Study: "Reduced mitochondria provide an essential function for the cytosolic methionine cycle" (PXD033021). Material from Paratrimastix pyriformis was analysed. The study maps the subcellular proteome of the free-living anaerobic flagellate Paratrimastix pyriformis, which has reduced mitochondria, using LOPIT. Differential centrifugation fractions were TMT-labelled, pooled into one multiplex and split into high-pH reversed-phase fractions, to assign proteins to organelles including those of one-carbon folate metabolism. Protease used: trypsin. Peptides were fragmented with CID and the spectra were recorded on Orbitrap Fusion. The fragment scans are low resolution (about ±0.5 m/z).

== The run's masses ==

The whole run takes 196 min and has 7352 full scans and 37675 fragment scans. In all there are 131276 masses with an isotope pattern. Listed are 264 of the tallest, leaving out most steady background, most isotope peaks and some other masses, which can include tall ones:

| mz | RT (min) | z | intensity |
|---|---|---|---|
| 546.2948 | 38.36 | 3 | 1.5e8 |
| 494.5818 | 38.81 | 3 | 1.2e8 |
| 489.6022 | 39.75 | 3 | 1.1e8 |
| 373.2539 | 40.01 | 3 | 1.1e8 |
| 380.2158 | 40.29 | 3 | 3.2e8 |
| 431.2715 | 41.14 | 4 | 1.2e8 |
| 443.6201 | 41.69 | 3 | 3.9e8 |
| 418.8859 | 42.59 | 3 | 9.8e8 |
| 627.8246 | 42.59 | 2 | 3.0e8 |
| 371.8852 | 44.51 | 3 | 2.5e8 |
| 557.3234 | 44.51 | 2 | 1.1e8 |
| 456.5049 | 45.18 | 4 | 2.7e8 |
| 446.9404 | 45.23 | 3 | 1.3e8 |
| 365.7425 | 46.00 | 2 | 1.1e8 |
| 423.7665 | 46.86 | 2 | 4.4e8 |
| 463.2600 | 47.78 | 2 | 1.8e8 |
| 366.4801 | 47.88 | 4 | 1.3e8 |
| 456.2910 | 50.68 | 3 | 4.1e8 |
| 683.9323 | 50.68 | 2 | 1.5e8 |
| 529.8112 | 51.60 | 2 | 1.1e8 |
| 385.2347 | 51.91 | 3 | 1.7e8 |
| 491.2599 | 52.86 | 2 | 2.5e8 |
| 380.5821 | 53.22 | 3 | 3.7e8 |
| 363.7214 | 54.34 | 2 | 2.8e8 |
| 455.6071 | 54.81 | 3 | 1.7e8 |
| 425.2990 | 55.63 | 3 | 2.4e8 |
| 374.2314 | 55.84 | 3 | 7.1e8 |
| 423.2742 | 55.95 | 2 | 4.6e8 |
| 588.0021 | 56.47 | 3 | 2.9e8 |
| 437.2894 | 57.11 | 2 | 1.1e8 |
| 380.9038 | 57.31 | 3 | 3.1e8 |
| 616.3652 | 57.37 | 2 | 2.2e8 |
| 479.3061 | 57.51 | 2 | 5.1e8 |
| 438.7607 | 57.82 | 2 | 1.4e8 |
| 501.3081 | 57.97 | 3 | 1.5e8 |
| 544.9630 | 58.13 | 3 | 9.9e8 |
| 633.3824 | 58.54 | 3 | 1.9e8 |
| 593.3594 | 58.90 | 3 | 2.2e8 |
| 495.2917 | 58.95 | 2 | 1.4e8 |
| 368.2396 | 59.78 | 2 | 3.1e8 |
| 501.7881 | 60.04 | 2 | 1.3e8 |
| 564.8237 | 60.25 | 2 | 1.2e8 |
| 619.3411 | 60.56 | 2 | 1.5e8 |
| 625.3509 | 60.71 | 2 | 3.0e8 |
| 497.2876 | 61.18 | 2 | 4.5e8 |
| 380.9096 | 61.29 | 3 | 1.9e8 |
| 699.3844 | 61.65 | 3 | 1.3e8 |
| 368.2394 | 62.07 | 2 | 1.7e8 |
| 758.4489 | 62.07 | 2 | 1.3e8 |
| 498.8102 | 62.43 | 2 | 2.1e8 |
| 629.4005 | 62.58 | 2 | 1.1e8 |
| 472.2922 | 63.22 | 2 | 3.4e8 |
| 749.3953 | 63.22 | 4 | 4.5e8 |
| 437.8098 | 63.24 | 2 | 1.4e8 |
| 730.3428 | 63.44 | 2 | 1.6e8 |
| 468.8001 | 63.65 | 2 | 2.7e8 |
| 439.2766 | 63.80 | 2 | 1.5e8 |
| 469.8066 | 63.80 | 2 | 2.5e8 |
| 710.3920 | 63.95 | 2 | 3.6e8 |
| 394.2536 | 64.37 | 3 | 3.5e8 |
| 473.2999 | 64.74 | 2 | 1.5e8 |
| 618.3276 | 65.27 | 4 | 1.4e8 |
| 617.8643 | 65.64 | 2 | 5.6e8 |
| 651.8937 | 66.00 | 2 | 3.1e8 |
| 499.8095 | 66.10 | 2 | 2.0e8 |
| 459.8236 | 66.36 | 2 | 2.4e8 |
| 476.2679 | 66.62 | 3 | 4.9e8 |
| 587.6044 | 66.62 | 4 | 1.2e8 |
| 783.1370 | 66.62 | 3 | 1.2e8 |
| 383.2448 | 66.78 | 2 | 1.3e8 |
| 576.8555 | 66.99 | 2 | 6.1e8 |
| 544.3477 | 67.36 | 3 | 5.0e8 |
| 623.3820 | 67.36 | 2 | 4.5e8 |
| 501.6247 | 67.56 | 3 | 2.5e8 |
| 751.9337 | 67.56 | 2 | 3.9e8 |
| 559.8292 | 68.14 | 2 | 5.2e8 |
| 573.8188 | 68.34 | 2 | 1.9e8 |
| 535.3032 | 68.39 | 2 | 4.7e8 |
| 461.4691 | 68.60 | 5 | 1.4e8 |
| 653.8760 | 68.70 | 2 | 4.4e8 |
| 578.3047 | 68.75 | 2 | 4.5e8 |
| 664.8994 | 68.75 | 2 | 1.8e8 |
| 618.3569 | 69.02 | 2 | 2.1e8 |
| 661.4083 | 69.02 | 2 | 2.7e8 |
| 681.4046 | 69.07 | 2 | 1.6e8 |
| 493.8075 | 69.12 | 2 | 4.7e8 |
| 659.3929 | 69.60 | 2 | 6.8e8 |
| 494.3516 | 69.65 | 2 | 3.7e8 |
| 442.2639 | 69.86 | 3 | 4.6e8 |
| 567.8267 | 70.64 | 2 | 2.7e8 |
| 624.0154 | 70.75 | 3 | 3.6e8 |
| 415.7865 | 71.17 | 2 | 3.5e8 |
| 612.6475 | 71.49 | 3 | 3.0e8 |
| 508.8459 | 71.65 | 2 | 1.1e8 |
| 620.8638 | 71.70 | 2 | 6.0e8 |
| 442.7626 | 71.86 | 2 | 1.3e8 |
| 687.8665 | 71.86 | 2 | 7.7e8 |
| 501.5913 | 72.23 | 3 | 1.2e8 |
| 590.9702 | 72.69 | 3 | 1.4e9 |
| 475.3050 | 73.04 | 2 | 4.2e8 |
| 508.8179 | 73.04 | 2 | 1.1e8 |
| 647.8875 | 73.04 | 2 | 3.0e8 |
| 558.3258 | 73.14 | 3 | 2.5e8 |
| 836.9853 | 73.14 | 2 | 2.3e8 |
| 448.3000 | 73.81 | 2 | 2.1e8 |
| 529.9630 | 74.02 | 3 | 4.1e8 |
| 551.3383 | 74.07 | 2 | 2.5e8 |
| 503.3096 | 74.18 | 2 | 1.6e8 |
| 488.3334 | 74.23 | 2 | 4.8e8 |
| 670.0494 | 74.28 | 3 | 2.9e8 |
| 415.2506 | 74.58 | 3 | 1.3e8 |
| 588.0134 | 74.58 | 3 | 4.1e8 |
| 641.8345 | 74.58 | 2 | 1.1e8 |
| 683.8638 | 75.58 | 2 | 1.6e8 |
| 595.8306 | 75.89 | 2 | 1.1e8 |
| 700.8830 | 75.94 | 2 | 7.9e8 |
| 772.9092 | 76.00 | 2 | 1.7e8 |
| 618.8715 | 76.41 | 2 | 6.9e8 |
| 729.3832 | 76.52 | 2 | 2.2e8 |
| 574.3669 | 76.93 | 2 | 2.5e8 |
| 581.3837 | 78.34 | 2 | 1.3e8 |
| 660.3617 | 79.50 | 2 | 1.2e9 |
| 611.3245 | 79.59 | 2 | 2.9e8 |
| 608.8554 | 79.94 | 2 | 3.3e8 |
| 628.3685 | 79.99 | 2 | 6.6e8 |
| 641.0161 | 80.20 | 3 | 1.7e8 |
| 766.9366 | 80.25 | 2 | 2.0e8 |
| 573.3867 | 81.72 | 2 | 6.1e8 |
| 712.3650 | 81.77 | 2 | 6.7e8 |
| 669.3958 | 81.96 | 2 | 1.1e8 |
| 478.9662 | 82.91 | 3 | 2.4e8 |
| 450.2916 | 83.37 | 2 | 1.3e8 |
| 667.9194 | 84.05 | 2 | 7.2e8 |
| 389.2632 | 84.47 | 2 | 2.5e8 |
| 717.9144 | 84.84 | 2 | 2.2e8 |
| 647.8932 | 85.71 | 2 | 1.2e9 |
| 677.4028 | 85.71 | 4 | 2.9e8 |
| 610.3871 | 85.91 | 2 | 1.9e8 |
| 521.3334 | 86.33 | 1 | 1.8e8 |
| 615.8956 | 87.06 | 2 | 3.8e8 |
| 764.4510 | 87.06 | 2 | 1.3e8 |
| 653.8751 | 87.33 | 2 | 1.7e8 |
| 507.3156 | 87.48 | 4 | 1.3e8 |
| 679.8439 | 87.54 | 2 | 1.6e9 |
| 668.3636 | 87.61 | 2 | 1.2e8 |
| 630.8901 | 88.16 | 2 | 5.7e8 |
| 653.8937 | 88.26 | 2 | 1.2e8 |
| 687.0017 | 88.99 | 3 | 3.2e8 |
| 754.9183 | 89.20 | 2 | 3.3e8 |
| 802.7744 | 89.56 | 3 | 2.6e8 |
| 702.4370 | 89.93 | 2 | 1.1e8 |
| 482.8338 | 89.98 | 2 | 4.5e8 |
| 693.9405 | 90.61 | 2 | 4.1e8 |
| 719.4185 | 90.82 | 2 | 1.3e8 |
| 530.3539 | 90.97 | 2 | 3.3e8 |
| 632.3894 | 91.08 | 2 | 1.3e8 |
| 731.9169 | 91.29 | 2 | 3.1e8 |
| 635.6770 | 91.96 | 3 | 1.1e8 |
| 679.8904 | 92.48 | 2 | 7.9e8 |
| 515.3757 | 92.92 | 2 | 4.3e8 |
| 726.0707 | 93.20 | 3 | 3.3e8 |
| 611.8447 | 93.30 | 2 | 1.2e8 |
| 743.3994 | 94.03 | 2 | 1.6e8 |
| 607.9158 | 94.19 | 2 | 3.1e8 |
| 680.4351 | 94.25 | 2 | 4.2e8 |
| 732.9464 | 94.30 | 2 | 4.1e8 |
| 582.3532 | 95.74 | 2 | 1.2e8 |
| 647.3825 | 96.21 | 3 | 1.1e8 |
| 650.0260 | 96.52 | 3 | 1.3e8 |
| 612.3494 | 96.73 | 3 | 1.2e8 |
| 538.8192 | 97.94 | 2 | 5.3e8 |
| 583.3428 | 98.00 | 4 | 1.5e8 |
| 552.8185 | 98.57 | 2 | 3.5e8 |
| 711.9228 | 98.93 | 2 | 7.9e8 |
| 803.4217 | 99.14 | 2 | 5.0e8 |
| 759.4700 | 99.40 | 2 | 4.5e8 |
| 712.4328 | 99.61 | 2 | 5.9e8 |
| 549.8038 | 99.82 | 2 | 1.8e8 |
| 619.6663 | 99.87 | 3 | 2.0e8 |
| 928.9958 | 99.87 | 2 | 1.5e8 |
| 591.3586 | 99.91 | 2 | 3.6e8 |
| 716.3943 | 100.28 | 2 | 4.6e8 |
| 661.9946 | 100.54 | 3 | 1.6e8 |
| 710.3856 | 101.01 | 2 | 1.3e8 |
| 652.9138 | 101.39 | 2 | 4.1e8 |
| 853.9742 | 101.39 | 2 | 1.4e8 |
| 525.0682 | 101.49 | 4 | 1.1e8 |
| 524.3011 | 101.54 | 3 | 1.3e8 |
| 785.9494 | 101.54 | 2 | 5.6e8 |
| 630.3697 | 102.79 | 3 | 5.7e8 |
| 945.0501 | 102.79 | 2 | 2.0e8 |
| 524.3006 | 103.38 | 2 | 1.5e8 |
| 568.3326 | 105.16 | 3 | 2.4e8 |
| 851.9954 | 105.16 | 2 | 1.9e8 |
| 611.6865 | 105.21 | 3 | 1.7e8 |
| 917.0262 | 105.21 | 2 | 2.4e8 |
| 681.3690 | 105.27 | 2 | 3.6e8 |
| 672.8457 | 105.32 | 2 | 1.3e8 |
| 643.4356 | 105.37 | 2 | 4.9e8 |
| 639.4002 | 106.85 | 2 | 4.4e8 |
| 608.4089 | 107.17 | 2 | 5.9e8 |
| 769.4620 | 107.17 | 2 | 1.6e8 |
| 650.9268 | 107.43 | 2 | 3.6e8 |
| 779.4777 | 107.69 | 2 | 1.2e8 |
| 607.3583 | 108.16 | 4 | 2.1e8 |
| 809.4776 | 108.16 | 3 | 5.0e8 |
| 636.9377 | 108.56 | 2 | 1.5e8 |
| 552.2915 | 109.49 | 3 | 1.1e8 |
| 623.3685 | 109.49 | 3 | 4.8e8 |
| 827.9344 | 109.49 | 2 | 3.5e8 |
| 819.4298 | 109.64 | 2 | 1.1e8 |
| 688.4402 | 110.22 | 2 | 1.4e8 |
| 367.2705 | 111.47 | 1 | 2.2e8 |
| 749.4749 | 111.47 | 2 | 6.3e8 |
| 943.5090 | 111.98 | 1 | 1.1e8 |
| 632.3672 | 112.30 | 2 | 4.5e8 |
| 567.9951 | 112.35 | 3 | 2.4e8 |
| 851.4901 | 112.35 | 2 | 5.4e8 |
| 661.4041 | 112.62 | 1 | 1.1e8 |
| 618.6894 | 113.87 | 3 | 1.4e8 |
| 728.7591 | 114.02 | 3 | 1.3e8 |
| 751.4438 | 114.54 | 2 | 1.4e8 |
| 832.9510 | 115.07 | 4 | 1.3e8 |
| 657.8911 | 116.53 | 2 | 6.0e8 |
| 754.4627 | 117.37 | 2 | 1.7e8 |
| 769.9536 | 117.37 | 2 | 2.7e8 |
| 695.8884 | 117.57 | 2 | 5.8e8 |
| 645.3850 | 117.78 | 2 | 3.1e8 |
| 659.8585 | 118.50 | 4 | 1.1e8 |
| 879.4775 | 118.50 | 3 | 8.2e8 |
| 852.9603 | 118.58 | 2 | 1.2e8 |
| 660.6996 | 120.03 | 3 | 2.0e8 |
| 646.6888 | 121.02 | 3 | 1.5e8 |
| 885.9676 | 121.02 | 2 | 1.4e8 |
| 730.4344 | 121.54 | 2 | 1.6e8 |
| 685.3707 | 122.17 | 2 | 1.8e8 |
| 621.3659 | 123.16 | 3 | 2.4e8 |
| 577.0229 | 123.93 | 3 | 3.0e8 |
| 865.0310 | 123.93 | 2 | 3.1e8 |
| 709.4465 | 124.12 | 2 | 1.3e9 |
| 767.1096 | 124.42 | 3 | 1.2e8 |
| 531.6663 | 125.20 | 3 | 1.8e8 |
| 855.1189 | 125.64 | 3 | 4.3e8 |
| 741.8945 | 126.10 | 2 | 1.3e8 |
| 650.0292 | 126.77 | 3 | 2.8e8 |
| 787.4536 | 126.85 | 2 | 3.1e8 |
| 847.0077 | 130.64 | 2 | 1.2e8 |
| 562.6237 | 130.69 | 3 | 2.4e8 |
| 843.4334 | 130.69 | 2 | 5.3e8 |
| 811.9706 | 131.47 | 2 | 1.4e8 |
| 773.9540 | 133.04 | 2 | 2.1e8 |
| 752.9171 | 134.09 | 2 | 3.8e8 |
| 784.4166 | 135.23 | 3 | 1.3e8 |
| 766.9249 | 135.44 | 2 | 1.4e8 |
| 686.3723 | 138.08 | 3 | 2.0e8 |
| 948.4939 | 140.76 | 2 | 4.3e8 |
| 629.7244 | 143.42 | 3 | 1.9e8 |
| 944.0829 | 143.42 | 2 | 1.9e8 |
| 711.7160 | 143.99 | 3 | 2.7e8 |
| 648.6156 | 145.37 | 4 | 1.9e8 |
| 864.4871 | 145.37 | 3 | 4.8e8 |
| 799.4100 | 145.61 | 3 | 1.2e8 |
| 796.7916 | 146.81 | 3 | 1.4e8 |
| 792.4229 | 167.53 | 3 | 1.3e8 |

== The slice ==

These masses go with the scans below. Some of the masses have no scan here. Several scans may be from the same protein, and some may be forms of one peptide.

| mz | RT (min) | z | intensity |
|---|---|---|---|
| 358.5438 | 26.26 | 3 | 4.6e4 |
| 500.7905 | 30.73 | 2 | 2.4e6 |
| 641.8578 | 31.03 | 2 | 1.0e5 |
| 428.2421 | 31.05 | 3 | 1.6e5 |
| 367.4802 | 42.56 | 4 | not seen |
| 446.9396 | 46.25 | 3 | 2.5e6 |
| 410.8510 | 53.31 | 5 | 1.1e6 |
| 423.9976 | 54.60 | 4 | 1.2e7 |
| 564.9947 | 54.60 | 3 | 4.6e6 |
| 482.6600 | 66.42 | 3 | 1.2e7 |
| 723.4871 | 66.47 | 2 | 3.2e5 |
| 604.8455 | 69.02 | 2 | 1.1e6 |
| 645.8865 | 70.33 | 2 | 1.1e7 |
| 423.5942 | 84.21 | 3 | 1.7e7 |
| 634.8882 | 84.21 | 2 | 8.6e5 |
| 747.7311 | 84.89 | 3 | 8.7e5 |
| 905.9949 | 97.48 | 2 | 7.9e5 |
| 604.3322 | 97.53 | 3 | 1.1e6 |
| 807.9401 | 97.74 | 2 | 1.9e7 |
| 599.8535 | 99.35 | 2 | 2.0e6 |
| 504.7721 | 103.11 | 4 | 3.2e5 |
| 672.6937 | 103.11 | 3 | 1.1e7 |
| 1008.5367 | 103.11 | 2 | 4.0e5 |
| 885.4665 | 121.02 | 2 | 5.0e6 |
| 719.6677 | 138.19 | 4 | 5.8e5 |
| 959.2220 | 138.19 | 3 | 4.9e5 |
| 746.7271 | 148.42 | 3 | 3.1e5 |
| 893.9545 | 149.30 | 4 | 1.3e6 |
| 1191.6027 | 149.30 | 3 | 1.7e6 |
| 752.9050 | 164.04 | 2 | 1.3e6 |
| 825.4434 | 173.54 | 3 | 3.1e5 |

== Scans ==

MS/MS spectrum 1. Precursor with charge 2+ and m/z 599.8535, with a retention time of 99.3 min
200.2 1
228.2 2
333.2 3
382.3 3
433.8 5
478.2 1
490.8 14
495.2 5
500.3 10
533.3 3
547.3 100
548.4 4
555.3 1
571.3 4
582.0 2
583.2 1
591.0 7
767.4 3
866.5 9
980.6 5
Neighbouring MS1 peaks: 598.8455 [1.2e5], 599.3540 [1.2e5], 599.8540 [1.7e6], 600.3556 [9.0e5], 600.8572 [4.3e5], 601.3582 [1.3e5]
Peptide: (+229.16)-AAQVPAVNIS [good]
From: Ribosome production factor 2 homolog (PAPYR_3251, A0ABQ8UQP0)
Peak labels:
333.2  y_3
500.3  b_3
767.4  b_6
866.5  b_7
980.6  b_8
571.3  a_4
591.0  precursor-H2O^2

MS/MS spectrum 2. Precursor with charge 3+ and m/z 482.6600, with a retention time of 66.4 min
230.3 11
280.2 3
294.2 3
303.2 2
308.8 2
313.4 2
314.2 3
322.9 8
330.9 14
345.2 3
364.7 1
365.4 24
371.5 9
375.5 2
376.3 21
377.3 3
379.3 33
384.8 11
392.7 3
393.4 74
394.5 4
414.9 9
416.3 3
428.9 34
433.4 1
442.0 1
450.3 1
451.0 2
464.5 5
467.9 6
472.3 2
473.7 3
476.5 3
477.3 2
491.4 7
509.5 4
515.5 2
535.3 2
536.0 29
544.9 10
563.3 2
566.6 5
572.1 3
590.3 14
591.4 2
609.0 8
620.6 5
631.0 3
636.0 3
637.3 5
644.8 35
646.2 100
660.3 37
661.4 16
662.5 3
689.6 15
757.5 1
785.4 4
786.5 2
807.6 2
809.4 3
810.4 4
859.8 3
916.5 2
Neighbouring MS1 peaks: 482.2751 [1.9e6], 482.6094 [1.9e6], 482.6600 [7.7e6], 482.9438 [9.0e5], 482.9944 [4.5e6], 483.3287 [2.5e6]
Peptide: (+229.16)-K(+229.16)GIVVDK(+229.16) [firm]
From: 40S ribosomal protein S23 (PAPYR_5331, A0ABQ8UK59)
Peak labels:
376.3  y_1
491.4  y_2
590.3  y_3
689.6  y_4
345.2  y_4^2
859.8  y_6
644.8  b_2
322.9  b_2^2
379.3  b_3^2
428.9  b_4^2
536.0  b_6^2
377.3  y_1 isotope
591.4  y_3 isotope

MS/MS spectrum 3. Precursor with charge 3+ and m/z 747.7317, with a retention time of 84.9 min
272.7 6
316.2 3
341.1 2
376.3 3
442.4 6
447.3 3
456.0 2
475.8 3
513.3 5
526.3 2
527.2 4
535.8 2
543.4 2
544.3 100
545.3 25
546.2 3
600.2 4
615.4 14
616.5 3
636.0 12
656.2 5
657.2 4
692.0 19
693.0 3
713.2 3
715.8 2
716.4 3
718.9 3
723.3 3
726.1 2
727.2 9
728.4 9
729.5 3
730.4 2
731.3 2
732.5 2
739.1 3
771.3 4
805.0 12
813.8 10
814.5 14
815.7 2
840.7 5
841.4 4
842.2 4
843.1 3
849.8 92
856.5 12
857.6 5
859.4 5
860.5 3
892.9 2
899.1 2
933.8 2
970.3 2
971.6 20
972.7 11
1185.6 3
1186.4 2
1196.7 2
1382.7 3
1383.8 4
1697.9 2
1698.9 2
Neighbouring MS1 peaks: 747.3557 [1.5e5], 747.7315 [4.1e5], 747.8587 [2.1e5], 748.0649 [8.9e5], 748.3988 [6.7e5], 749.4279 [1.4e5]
Peptide: (+229.16)-LVASGAGADPQDADEAPAK(+229.16) [firm]
From: Condensin-2 complex subunit H2 (PAPYR_10962, A0ABQ8U6N2)
Peak labels:
376.3  y_1
447.3  y_2
544.3  y_3
272.7  y_3^2
615.4  y_4
859.4  y_6
636.0  y_10^2
442.4  b_2
513.3  b_3
600.2  b_4
728.4  b_6
856.5  b_8
971.6  b_9
1382.7  b_13
692.0  b_13^2
813.8  b_15^2
1697.9  b_16
849.8  b_16^2
526.3  y_3-H2O
805.0  b_15-H2O^2
545.3  y_3 isotope
616.5  y_4 isotope
729.5  b_6 isotope
857.6  b_8 isotope
860.5  y_6 isotope
972.7  b_9 isotope
1698.9  b_16 isotope

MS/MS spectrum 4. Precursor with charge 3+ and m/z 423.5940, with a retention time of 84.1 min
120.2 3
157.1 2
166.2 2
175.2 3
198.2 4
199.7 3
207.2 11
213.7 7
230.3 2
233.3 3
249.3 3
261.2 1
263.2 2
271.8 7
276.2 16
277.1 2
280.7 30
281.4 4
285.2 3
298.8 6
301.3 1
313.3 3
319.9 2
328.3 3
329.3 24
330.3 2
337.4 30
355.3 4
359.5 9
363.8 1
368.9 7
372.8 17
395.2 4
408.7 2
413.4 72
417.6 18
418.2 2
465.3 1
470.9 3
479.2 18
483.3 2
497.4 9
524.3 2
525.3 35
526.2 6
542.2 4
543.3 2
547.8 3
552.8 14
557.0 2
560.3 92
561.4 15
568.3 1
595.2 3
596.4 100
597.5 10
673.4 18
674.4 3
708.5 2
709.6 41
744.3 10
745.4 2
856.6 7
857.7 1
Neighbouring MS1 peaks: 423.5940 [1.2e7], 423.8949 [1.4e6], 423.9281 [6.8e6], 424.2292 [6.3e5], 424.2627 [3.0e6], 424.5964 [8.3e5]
Peptide: (+229.16)-VPVAIFHTR [firm]
From: Synaptobrevin (PAPYR_9083, A0ABQ8U978)
Peak labels:
175.2  y_1
276.2  y_2
413.4  y_3
207.2  y_3^2
560.3  y_4
280.7  y_4^2
673.4  y_5
337.4  y_5^2
744.3  y_6
372.8  y_6^2
470.9  y_8^2
329.3  b_1
525.3  b_3
596.4  b_4
298.8  b_4^2
709.6  b_5
355.3  b_5^2
856.6  b_6
547.8  b_8^2
395.2  y_3-H2O
497.4  b_7^2 or a_3
417.6  precursor-H2O^3
120.2  imm. F
526.2  b_3 isotope
561.4  y_4 isotope
597.5  b_4 isotope
674.4  y_5 isotope
745.4  y_6 isotope
857.7  b_6 isotope

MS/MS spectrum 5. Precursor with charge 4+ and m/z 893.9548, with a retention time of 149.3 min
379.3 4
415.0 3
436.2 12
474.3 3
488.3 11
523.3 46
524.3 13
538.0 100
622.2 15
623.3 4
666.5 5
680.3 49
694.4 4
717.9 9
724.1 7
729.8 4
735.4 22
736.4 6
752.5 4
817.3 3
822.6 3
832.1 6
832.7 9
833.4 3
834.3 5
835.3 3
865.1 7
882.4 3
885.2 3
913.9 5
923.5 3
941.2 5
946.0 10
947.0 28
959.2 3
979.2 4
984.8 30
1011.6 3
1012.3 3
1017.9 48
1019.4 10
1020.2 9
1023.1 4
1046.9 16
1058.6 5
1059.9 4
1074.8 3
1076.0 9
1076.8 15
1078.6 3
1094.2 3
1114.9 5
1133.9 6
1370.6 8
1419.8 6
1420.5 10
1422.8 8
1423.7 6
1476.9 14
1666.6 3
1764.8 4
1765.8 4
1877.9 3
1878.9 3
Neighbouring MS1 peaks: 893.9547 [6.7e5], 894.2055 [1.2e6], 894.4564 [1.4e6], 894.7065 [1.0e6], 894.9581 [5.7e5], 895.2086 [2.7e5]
Peptide: (+229.16)-K(+229.16)IGAFVPC(+57.02)DGC(+57.02)LNFIDDNDEVLVSGFGR [firm]
From: 40S ribosomal protein S23 (PAPYR_5331, A0ABQ8UK59)
Peak labels:
379.3  y_3
436.2  y_4
523.3  y_5
622.2  y_6
735.4  y_7
1078.6  y_10
1422.8  y_13
415.0  b_4^2
488.3  b_5^2
1074.8  b_6
538.0  b_6^2
666.5  b_8^2
724.1  b_9^2
752.5  b_10^2
832.7  b_11^2
946.0  b_13^2
1019.4  b_14^2
1076.0  b_15^2
1419.8  b_21^2
524.3  y_5 isotope
623.3  y_6 isotope
736.4  y_7 isotope
1423.7  y_13 isotope

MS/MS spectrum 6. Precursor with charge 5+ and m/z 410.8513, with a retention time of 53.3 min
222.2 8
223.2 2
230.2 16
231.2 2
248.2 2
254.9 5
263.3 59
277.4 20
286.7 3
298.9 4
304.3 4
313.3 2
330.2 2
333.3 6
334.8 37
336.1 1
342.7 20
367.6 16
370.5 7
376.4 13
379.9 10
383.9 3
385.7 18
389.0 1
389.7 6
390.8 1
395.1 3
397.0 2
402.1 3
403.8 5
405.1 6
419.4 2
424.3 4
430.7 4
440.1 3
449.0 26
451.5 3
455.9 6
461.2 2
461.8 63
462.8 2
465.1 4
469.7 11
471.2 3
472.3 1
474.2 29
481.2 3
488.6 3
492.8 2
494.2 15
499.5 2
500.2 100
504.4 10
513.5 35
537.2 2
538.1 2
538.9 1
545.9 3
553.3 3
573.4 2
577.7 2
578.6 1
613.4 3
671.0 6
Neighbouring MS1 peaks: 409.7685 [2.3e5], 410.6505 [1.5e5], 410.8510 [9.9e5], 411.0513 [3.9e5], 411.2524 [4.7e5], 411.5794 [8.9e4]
Peptide: (+229.16)-WHDK(+229.16)EYK(+229.16)K(+229.16) [tentative]
From: 40S ribosomal protein S23 (PAPYR_5331, A0ABQ8UK59), if the peptide is right
Peak labels:
376.4  y_1
367.6  y_2^2
449.0  y_3^2
461.8  y_5^3
500.2  y_6^3
553.3  b_2
277.4  b_2^2
334.8  b_3^2
385.7  b_5^3
342.7  y_4^3 or b_4^3
504.4  b_4-H2O^2 or y_4-H2O^2
513.5  y_4^2 or b_4^2

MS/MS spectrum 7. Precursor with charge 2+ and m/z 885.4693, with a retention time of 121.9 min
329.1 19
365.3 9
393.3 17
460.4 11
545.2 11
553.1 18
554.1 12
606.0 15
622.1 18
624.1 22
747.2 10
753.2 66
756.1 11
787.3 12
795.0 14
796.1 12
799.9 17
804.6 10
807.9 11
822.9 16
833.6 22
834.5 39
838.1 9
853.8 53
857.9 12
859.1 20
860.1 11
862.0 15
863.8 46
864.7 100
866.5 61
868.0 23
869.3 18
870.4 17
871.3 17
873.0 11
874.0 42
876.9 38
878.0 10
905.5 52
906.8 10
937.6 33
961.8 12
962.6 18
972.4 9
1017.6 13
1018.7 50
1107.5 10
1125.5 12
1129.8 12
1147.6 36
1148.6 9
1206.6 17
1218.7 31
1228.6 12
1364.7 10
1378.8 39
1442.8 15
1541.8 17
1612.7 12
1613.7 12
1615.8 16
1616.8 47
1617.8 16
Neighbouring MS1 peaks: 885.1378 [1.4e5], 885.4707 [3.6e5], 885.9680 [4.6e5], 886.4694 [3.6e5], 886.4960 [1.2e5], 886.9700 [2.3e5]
Peptide: no peptide assigned

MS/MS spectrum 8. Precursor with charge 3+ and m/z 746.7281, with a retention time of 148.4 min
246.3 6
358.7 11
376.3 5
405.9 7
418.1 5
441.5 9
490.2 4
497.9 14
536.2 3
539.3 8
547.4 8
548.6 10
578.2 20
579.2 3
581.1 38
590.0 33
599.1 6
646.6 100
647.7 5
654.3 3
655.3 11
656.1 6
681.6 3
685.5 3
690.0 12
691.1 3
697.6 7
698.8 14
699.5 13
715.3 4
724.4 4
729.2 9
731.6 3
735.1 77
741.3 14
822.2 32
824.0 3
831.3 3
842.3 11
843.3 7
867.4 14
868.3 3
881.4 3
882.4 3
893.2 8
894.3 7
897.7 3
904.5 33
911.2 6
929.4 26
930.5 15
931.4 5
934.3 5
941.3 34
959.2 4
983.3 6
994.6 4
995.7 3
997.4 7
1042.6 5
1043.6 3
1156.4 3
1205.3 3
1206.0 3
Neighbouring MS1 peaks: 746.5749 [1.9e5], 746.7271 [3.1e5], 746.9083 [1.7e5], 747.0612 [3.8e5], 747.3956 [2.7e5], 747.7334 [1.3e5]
Peptide: (+229.16)-EPLQLAITTLSTYC(+57.02)GDAR [good]
From: 40S ribosomal protein S23 (PAPYR_5331, A0ABQ8UK59)
Peak labels:
246.3  y_2
418.1  y_4
578.2  y_5
741.3  y_6
842.3  y_7
929.4  y_8
1042.6  y_9
697.6  b_4
881.4  b_6
441.5  b_6^2
994.6  b_7
497.9  b_7^2
599.1  b_9^2
655.3  b_10^2
698.8  b_11^2
590.0  b_9-H2O^2
646.6  b_10-H2O^2
690.0  b_11-H2O^2
822.2  b_13-H2O^2
579.2  y_5 isotope
843.3  y_7 isotope
930.5  y_8 isotope
1043.6  y_9 isotope

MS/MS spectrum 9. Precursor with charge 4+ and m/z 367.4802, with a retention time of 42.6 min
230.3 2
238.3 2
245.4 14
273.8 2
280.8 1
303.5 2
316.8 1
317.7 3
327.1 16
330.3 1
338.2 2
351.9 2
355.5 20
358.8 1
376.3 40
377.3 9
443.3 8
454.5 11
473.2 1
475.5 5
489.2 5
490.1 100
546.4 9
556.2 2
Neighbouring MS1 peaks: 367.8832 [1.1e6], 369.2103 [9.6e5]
Peptide: (+229.16)-KHHFGAALK(+229.16) [speculative]; alternatively K(+229.16)HHFGAALK(+229.16) [speculative]
Localization is not certain.
From: 40S ribosomal protein S23 (PAPYR_5331, A0ABQ8UK59), if the peptide is right
Peak labels under the best match:
376.3  y_1
489.2  y_2
245.4  y_2^2
454.5  b_6^2
490.1  b_7^2
327.1  b_7^3
546.4  b_8^2
377.3  y_1 isotope

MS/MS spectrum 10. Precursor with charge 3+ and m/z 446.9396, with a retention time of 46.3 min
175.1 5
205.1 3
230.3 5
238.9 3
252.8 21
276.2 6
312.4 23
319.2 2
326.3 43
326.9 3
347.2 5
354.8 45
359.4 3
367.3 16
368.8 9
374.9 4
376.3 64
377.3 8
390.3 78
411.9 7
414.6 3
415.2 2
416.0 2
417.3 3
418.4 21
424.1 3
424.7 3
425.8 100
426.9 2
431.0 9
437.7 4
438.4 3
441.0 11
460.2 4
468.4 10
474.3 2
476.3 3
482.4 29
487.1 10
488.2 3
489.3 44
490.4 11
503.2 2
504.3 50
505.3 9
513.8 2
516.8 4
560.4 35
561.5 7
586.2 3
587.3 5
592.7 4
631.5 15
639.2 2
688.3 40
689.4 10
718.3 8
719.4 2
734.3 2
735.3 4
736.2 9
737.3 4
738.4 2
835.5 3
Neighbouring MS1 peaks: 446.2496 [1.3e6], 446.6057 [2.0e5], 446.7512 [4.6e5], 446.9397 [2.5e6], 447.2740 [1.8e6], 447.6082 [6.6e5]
Peptide: (+229.16)-HHFGAALK(+229.16) [firm]
From: 40S ribosomal protein S23 (PAPYR_5331, A0ABQ8UK59)
Peak labels:
376.3  y_1
489.3  y_2
560.4  y_3
631.5  y_4
688.3  y_5
835.5  y_6
418.4  y_6^2
487.1  y_7^2
367.3  b_1
504.3  b_2
252.8  b_2^2
326.3  b_3^2
354.8  b_4^2
390.3  b_5^2
425.8  b_6^2
482.4  b_7^2
476.3  a_2
441.0  precursor-H2O^3
377.3  y_1 isotope
490.4  y_2 isotope
505.3  b_2 isotope
561.5  y_3 isotope
689.4  y_5 isotope

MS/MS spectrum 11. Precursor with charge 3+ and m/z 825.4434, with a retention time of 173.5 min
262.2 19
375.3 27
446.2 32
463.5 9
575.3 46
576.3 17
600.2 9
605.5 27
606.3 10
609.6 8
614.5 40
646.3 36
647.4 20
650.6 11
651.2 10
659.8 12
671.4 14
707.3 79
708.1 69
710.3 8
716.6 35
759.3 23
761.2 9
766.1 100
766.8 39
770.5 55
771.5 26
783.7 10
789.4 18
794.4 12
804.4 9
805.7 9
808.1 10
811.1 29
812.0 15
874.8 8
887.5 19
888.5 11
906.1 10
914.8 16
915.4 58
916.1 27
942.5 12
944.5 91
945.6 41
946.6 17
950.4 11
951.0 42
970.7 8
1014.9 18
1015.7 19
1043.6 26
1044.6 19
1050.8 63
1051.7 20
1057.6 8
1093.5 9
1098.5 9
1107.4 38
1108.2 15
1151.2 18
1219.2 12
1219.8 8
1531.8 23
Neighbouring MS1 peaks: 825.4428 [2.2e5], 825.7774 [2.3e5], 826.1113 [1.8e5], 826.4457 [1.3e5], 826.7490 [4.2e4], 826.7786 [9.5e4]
Peptide: (+229.16)-ADLAAVTADC(+57.02)TLVGQLAEALSR [firm]
From: Nicastrin (PAPYR_5294, A0ABQ8UHS9)
Peak labels:
262.2  y_2
375.3  y_3
446.2  y_4
575.3  y_5
646.3  y_6
759.3  y_7
887.5  y_8
944.5  y_9
1043.6  y_10
766.8  y_14^2
671.4  b_5
770.5  b_6
942.5  b_8
1057.6  b_9
609.6  b_10^2
659.8  b_11^2
716.6  b_12^2
766.1  b_13^2
794.4  b_14^2
915.4  b_16^2
951.0  b_17^2
1014.9  b_18^2
1050.8  b_19^2
1107.4  b_20^2
707.3  b_12-H2O^2
906.1  b_16-H2O^2
576.3  y_5 isotope
647.4  y_6 isotope
771.5  b_6 isotope
888.5  y_8 isotope
945.6  y_9 isotope
1044.6  y_10 isotope

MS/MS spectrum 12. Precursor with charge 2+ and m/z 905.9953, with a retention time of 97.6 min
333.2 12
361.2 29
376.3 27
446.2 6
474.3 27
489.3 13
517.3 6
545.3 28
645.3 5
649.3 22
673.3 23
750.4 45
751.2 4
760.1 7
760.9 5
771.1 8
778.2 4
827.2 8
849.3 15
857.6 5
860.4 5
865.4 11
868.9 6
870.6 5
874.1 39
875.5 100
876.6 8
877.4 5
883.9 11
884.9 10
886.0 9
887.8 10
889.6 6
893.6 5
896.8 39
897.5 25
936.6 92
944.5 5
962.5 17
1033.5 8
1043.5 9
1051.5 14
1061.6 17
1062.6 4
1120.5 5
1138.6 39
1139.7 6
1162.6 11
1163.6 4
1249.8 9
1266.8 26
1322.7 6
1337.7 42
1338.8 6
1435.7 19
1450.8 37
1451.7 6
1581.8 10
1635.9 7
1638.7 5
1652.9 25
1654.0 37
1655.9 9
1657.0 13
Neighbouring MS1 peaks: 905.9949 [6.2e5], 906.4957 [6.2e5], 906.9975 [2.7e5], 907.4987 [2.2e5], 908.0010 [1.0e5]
Peptide: (+229.16)-MLAQSDSVTC(+57.02)LK(+229.16) [firm]
From: Nicastrin (PAPYR_5294, A0ABQ8UHS9)
Peak labels:
376.3  y_1
489.3  y_2
649.3  y_3
750.4  y_4
849.3  y_5
936.6  y_6
1051.5  y_7
1138.6  y_8
1266.8  y_9
1337.7  y_10
1450.8  y_11
361.2  b_1
474.3  b_2
545.3  b_3
673.3  b_4
875.5  b_6
962.5  b_7
1061.6  b_8
1162.6  b_9
1322.7  b_10
1435.7  b_11
1120.5  y_8-H2O
857.6  b_6-H2O
944.5  b_7-H2O
1043.5  b_8-H2O
333.2  a_1
446.2  a_2
645.3  a_4
896.8  precursor-H2O^2
751.2  y_4 isotope
876.6  b_6 isotope
1062.6  b_8 isotope
1139.7  y_8 isotope
1163.6  b_9 isotope
1338.8  y_10 isotope
1451.7  y_11 isotope

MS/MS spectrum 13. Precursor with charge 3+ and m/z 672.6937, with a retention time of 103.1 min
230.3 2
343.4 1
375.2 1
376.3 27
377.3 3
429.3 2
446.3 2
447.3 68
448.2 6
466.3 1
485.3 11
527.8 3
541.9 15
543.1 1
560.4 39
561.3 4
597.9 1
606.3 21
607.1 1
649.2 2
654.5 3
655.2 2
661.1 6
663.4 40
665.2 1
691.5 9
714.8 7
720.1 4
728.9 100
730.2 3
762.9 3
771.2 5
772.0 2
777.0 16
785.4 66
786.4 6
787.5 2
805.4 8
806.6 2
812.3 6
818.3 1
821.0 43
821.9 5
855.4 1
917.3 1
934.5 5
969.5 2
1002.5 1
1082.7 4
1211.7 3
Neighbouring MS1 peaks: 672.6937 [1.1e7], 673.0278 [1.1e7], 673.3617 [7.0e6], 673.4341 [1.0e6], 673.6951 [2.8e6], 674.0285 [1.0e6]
Peptide: (+229.16)-HVMEENIENMLAK(+229.16) [firm]
From: Synaptobrevin (PAPYR_9083, A0ABQ8U978)
Peak labels:
376.3  y_1
447.3  y_2
560.4  y_3
691.5  y_4
805.4  y_5
934.5  y_6
466.3  b_2
855.4  b_5
969.5  b_6
485.3  b_6^2
1082.7  b_7
541.9  b_7^2
1211.7  b_8
606.3  b_8^2
663.4  b_9^2
728.9  b_10^2
785.4  b_11^2
821.0  b_12^2
654.5  b_9-H2O^2
377.3  y_1 isotope
561.3  y_3 isotope

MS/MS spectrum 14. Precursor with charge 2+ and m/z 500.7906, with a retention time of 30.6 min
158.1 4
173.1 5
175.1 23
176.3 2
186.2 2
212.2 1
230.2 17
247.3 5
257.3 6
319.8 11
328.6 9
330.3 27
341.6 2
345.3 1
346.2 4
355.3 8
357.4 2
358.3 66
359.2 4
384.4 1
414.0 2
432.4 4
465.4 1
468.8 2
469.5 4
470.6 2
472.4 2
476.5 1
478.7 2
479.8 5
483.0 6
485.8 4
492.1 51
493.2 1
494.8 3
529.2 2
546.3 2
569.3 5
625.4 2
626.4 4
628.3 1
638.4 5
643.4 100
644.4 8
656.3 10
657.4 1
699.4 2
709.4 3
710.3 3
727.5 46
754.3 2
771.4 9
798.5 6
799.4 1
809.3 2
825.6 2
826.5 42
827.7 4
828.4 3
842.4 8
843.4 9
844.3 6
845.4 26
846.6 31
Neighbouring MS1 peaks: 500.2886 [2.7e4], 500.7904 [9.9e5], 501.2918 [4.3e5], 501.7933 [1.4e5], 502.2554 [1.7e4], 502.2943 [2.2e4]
Peptide: (+229.16)-QPNSAVR [firm]
From: 40S ribosomal protein S23 (PAPYR_5331, A0ABQ8UK59)
Peak labels:
175.1  y_1
546.3  y_5
643.4  y_6
358.3  b_1
569.3  b_3
656.3  b_4
727.5  b_5
826.5  b_6
158.1  y_1-NH3
257.3  y_2-NH3
626.4  y_6-NH3
638.4  b_4-H2O
709.4  b_5-H2O
330.3  a_1
699.4  a_5
798.5  a_6
492.1  precursor-H2O^2
359.2  b_1 isotope
644.4  y_6 isotope
657.4  b_4 isotope
827.7  b_6 isotope

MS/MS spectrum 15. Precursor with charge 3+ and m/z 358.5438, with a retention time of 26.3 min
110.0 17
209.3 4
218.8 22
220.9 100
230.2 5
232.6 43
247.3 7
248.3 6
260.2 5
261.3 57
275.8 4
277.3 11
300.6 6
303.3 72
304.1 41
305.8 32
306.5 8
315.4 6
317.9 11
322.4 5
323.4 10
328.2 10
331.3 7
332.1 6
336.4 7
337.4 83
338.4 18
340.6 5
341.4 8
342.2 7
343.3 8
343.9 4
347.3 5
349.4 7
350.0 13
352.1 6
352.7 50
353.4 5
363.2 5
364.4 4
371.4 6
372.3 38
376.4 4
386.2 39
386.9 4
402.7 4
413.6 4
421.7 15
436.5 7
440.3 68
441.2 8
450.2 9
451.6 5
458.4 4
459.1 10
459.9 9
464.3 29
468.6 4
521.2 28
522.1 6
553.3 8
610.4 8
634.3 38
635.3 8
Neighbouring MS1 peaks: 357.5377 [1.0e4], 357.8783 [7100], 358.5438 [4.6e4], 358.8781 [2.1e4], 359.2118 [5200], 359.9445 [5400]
Peptide: (+229.16)-PHGLHAGR [firm]
From: 40S ribosomal protein S23 (PAPYR_5331, A0ABQ8UK59)
Peak labels:
303.3  y_3
440.3  y_4
220.9  y_4^2
553.3  y_5
277.3  y_5^2
610.4  y_6
305.8  y_6^2
464.3  b_2
521.2  b_3
261.3  b_3^2
634.3  b_4
317.9  b_4^2
386.2  b_5^2
421.7  b_6^2
450.2  b_7^2
352.7  precursor-H2O^3
110.0  imm. H
441.2  y_4 isotope
522.1  b_3 isotope
635.3  b_4 isotope

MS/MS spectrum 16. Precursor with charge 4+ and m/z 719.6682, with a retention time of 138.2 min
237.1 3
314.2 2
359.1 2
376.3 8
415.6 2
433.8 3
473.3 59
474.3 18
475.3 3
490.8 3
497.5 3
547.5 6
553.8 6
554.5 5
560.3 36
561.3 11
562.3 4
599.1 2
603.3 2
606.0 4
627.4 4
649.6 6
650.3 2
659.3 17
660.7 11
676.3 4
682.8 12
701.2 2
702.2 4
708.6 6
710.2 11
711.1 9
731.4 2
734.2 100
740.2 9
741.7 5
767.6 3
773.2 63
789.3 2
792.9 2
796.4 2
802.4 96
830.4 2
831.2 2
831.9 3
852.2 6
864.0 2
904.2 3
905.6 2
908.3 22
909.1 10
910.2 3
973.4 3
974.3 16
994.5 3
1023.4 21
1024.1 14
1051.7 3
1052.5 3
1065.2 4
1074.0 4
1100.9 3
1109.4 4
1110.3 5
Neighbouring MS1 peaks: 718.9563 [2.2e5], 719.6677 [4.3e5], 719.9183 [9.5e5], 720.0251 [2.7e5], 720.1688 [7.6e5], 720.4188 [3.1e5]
Peptide: (+229.16)-AAQVPAVNISGLDHVIMVTAVSPK(+229.16) [firm]
From: Ribosome production factor 2 homolog (PAPYR_3251, A0ABQ8UQP0)
Peak labels:
376.3  y_1
473.3  y_2
560.3  y_3
659.3  y_4
767.6  b_6
802.4  b_14^2
908.3  b_16^2
1023.4  b_18^2
474.3  y_2 isotope
561.3  y_3 isotope

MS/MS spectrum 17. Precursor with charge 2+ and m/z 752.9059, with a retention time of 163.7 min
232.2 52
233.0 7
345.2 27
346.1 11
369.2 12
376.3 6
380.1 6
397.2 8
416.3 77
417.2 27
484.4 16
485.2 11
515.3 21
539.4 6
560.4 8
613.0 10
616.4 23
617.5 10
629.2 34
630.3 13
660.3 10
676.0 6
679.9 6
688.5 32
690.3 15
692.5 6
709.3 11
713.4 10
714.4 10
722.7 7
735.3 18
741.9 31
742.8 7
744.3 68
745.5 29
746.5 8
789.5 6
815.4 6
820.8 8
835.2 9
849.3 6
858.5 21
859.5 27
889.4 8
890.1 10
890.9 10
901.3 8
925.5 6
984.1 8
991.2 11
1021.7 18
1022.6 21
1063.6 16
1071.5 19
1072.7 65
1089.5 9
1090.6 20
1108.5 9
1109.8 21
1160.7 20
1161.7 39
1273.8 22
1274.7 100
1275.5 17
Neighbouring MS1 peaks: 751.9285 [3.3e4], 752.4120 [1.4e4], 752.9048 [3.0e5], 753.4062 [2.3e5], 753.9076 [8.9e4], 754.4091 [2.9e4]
Peptide: (+42.01)-SGPISYLETVAIGR [firm]
From: Synaptobrevin (PAPYR_9083, A0ABQ8U978)
Peak labels:
232.2  y_2
345.2  y_3
416.3  y_4
515.3  y_5
616.4  y_6
858.5  y_8
1021.7  y_9
1108.5  y_10
688.5  y_13^2
397.2  b_4
484.4  b_5
889.4  b_8
1089.5  b_10
1160.7  b_11
1273.8  b_12
1090.6  y_10-H2O
629.2  b_6-H2O
1071.5  b_10-H2O
369.2  a_4
744.3  precursor-H2O^2
417.2  y_4 isotope
617.5  y_6 isotope
630.3  b_6-H2O isotope

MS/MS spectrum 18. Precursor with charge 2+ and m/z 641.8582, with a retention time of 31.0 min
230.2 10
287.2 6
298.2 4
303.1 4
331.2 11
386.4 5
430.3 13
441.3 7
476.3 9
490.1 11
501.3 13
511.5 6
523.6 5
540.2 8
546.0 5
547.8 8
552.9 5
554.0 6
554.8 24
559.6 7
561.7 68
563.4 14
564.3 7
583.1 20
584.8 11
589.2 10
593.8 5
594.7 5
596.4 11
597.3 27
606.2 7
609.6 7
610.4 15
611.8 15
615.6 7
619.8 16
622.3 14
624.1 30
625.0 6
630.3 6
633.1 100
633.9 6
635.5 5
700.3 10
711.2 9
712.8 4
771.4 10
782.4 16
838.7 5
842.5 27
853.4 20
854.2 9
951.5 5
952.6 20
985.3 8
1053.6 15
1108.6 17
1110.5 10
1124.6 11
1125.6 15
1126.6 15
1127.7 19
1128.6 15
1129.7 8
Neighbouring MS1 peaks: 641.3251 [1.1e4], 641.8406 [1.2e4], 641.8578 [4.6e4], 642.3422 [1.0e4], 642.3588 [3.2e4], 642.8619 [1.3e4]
Peptide: (+229.16)-TVAAQAAHER [firm]
From: Homeobox domain-containing protein (PAPYR_10353, A0ABQ8U674)
Peak labels:
441.3  y_3
711.2  y_6
782.4  y_7
853.4  y_8
331.2  b_1
430.3  b_2
501.3  b_3
700.3  b_5
771.4  b_6
842.5  b_7
1108.6  b_9
554.8  b_9^2
303.1  a_1
951.5  a_8
633.1  precursor-H2O^2

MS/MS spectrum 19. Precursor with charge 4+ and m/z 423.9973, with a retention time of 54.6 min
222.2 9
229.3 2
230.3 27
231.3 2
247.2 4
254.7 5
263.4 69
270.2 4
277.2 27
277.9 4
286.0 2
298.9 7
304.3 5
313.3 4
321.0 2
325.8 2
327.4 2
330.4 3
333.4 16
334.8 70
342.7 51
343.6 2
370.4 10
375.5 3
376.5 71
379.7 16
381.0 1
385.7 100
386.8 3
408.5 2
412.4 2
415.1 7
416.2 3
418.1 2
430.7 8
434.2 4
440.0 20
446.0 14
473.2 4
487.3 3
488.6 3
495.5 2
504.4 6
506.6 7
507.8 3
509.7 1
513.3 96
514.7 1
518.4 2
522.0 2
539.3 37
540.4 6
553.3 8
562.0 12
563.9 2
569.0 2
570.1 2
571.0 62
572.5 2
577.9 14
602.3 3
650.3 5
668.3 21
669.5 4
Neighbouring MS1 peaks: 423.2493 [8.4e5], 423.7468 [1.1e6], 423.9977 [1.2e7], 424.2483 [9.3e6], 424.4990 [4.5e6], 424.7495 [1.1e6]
Peptide: (+229.16)-WHDK(+229.16)EYK(+229.16) [firm]
From: 40S ribosomal protein S23 (PAPYR_5331, A0ABQ8UK59)
Peak labels:
539.3  y_2
571.0  y_5^2
553.3  b_2
277.2  b_2^2
577.9  b_5^2
385.7  b_5^3
440.0  b_6^3
562.0  y_5-H2O^2
334.8  b_3^2 or y_3^2
342.7  y_4^3 or b_4^3
513.3  y_4^2 or b_4^2
668.3  y_3 or b_3
540.4  y_2 isotope

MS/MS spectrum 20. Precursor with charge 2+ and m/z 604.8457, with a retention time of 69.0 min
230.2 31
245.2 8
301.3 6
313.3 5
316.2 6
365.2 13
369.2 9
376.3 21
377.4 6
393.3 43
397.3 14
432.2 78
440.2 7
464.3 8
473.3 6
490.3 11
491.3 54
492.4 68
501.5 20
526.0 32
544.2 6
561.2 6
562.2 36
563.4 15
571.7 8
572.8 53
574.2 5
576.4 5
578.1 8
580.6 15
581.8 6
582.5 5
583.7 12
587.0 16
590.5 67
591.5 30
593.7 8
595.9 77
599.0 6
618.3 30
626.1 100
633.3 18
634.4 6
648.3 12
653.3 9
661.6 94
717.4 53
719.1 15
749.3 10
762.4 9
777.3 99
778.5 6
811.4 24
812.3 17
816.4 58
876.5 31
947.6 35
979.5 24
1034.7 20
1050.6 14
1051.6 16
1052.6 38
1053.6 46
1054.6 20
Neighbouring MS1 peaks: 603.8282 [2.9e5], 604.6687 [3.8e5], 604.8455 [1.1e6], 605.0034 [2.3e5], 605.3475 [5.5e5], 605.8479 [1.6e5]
Peptide: (+229.16)-YVVGEVASR [firm]
From: 40S ribosomal protein S23 (PAPYR_5331, A0ABQ8UK59)
Peak labels:
432.2  y_4
561.2  y_5
618.3  y_6
717.4  y_7
816.4  y_8
393.3  b_1
492.4  b_2
648.3  b_4
777.3  b_5
876.5  b_6
947.6  b_7
1034.7  b_8
245.2  y_2-NH3
316.2  y_3-NH3
544.2  y_5-NH3
365.2  a_1
464.3  a_2
595.9  precursor-H2O^2
778.5  b_5 isotope

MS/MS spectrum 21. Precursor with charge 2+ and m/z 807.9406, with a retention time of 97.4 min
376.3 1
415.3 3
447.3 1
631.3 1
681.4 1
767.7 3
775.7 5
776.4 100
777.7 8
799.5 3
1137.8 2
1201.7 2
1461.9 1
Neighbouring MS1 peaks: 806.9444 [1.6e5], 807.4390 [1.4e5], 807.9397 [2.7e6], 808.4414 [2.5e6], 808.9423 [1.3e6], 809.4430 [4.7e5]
Peptide: (+229.16)-ANPFM(+15.99)GASFAK(+229.16) [good]
From: 40S ribosomal protein S23 (PAPYR_5331, A0ABQ8UK59)
Peak labels:
376.3  y_1
447.3  y_2
681.4  y_4
415.3  b_2
631.3  a_4

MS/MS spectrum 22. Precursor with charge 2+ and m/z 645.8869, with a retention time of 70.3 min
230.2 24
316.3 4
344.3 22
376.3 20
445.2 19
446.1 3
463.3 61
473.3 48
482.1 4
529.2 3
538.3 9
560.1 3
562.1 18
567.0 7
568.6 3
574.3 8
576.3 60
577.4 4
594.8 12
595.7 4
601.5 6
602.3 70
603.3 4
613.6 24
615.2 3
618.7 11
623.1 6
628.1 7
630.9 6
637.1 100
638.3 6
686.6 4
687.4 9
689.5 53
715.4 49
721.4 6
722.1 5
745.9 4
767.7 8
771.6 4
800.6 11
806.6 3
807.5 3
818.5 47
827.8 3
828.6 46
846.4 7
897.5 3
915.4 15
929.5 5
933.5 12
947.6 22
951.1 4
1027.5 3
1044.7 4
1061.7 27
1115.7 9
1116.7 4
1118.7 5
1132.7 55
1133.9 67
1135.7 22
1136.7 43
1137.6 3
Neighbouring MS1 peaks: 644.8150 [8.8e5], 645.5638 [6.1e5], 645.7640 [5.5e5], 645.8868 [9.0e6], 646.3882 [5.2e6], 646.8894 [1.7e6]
Peptide: (+229.16)-NEEIISK(+229.16) [firm]
From: Synaptobrevin (PAPYR_9083, A0ABQ8U978)
Peak labels:
376.3  y_1
463.3  y_2
576.3  y_3
689.5  y_4
818.5  y_5
947.6  y_6
344.3  b_1
473.3  b_2
602.3  b_3
715.4  b_4
828.6  b_5
915.4  b_6
929.5  y_6-H2O
897.5  b_6-H2O
316.3  a_1
445.2  a_2
574.3  a_3
687.4  a_4
637.1  precursor-H2O^2
577.4  y_3 isotope
603.3  b_3 isotope

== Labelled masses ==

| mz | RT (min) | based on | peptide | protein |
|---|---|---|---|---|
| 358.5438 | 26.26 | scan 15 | (+229.16)-PHGLHAGR | 40S ribosomal protein S23 (A0ABQ8UK59) |
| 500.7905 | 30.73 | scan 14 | (+229.16)-QPNSAVR | 40S ribosomal protein S23 (A0ABQ8UK59) |
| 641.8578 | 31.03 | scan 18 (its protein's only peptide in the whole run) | (+229.16)-TVAAQAAHER | Homeobox domain-containing protein (A0ABQ8U674) (rests on one peptide) |
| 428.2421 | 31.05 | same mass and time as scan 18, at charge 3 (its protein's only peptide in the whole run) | (+229.16)-TVAAQAAHER | Homeobox domain-containing protein (A0ABQ8U674) (rests on one peptide) |
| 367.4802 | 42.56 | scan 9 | (+229.16)-KHHFGAALK(+229.16) (only a guess) | 40S ribosomal protein S23 (A0ABQ8UK59), if the peptide is right |
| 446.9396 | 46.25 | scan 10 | (+229.16)-HHFGAALK(+229.16) | 40S ribosomal protein S23 (A0ABQ8UK59) |
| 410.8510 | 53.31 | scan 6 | (+229.16)-WHDK(+229.16)EYK(+229.16)K(+229.16) (uncertain) | 40S ribosomal protein S23 (A0ABQ8UK59), if the peptide is right |
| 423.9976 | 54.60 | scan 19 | (+229.16)-WHDK(+229.16)EYK(+229.16) | 40S ribosomal protein S23 (A0ABQ8UK59) |
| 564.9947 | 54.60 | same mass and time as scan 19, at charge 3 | (+229.16)-WHDK(+229.16)EYK(+229.16) | 40S ribosomal protein S23 (A0ABQ8UK59) |
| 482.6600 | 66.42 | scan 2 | (+229.16)-K(+229.16)GIVVDK(+229.16) | 40S ribosomal protein S23 (A0ABQ8UK59) |
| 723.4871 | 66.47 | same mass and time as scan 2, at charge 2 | (+229.16)-K(+229.16)GIVVDK(+229.16) | 40S ribosomal protein S23 (A0ABQ8UK59) |
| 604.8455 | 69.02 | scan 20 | (+229.16)-YVVGEVASR | 40S ribosomal protein S23 (A0ABQ8UK59) |
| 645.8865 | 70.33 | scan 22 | (+229.16)-NEEIISK(+229.16) | Synaptobrevin (A0ABQ8U978) |
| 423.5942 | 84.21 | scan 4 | (+229.16)-VPVAIFHTR | Synaptobrevin (A0ABQ8U978) |
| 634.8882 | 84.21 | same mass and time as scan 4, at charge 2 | (+229.16)-VPVAIFHTR | Synaptobrevin (A0ABQ8U978) |
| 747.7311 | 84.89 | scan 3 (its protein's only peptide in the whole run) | (+229.16)-LVASGAGADPQDADEAPAK(+229.16) | Condensin-2 complex subunit H2 (A0ABQ8U6N2) (rests on one peptide) |
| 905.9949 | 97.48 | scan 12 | (+229.16)-MLAQSDSVTC(+57.02)LK(+229.16) | Nicastrin (A0ABQ8UHS9) |
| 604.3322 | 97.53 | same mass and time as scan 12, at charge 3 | (+229.16)-MLAQSDSVTC(+57.02)LK(+229.16) | Nicastrin (A0ABQ8UHS9) |
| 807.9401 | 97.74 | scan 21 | (+229.16)-ANPFM(+15.99)GASFAK(+229.16) | 40S ribosomal protein S23 (A0ABQ8UK59) |
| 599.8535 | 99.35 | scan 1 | (+229.16)-AAQVPAVNIS | Ribosome production factor 2 homolog (A0ABQ8UQP0) |
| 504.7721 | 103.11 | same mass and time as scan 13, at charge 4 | (+229.16)-HVMEENIENMLAK(+229.16) | Synaptobrevin (A0ABQ8U978) |
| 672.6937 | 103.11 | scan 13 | (+229.16)-HVMEENIENMLAK(+229.16) | Synaptobrevin (A0ABQ8U978) |
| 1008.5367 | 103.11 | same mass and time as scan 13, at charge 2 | (+229.16)-HVMEENIENMLAK(+229.16) | Synaptobrevin (A0ABQ8U978) |
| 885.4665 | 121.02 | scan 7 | unlabelled | - |
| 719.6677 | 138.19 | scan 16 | (+229.16)-AAQVPAVNISGLDHVIMVTAVSPK(+229.16) | Ribosome production factor 2 homolog (A0ABQ8UQP0) |
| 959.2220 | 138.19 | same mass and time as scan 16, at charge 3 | (+229.16)-AAQVPAVNISGLDHVIMVTAVSPK(+229.16) | Ribosome production factor 2 homolog (A0ABQ8UQP0) |
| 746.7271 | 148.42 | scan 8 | (+229.16)-EPLQLAITTLSTYC(+57.02)GDAR | 40S ribosomal protein S23 (A0ABQ8UK59) |
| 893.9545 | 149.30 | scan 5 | (+229.16)-K(+229.16)IGAFVPC(+57.02)DGC(+57.02)LNFIDDNDEVLVSGFGR | 40S ribosomal protein S23 (A0ABQ8UK59) |
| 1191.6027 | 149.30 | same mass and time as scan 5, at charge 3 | (+229.16)-K(+229.16)IGAFVPC(+57.02)DGC(+57.02)LNFIDDNDEVLVSGFGR | 40S ribosomal protein S23 (A0ABQ8UK59) |
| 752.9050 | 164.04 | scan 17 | (+42.01)-SGPISYLETVAIGR | Synaptobrevin (A0ABQ8U978) |
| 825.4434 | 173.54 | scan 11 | (+229.16)-ADLAAVTADC(+57.02)TLVGQLAEALSR | Nicastrin (A0ABQ8UHS9) |

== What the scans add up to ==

- Scans 1 and 16: 2 peptides of Ribosome production factor 2 homolog (PAPYR_3251, A0ABQ8UQP0). These scans cover residues 180-203 of its 431 residues.
- Scans 2, 5, 8, 10, 14, 15, 19, 20 and 21: 9 peptides of 40S ribosomal protein S23 (PAPYR_5331, A0ABQ8UK59). These scans cover residues 151-159, 333-350, 517-524, 535-541, 543-567, 574-580 and 593-620 of its 656 residues. Scans 6 and 9 may belong here too.
- Scans 4, 13, 17 and 22: 4 peptides of Synaptobrevin (PAPYR_9083, A0ABQ8U978). These scans cover residues 2-15, 20-28, 35-41 and 108-120 of its 187 residues.
- Scans 11 and 12: 2 peptides of Nicastrin (PAPYR_5294, A0ABQ8UHS9). These scans cover residues 191-202 and 454-475 of its 644 residues.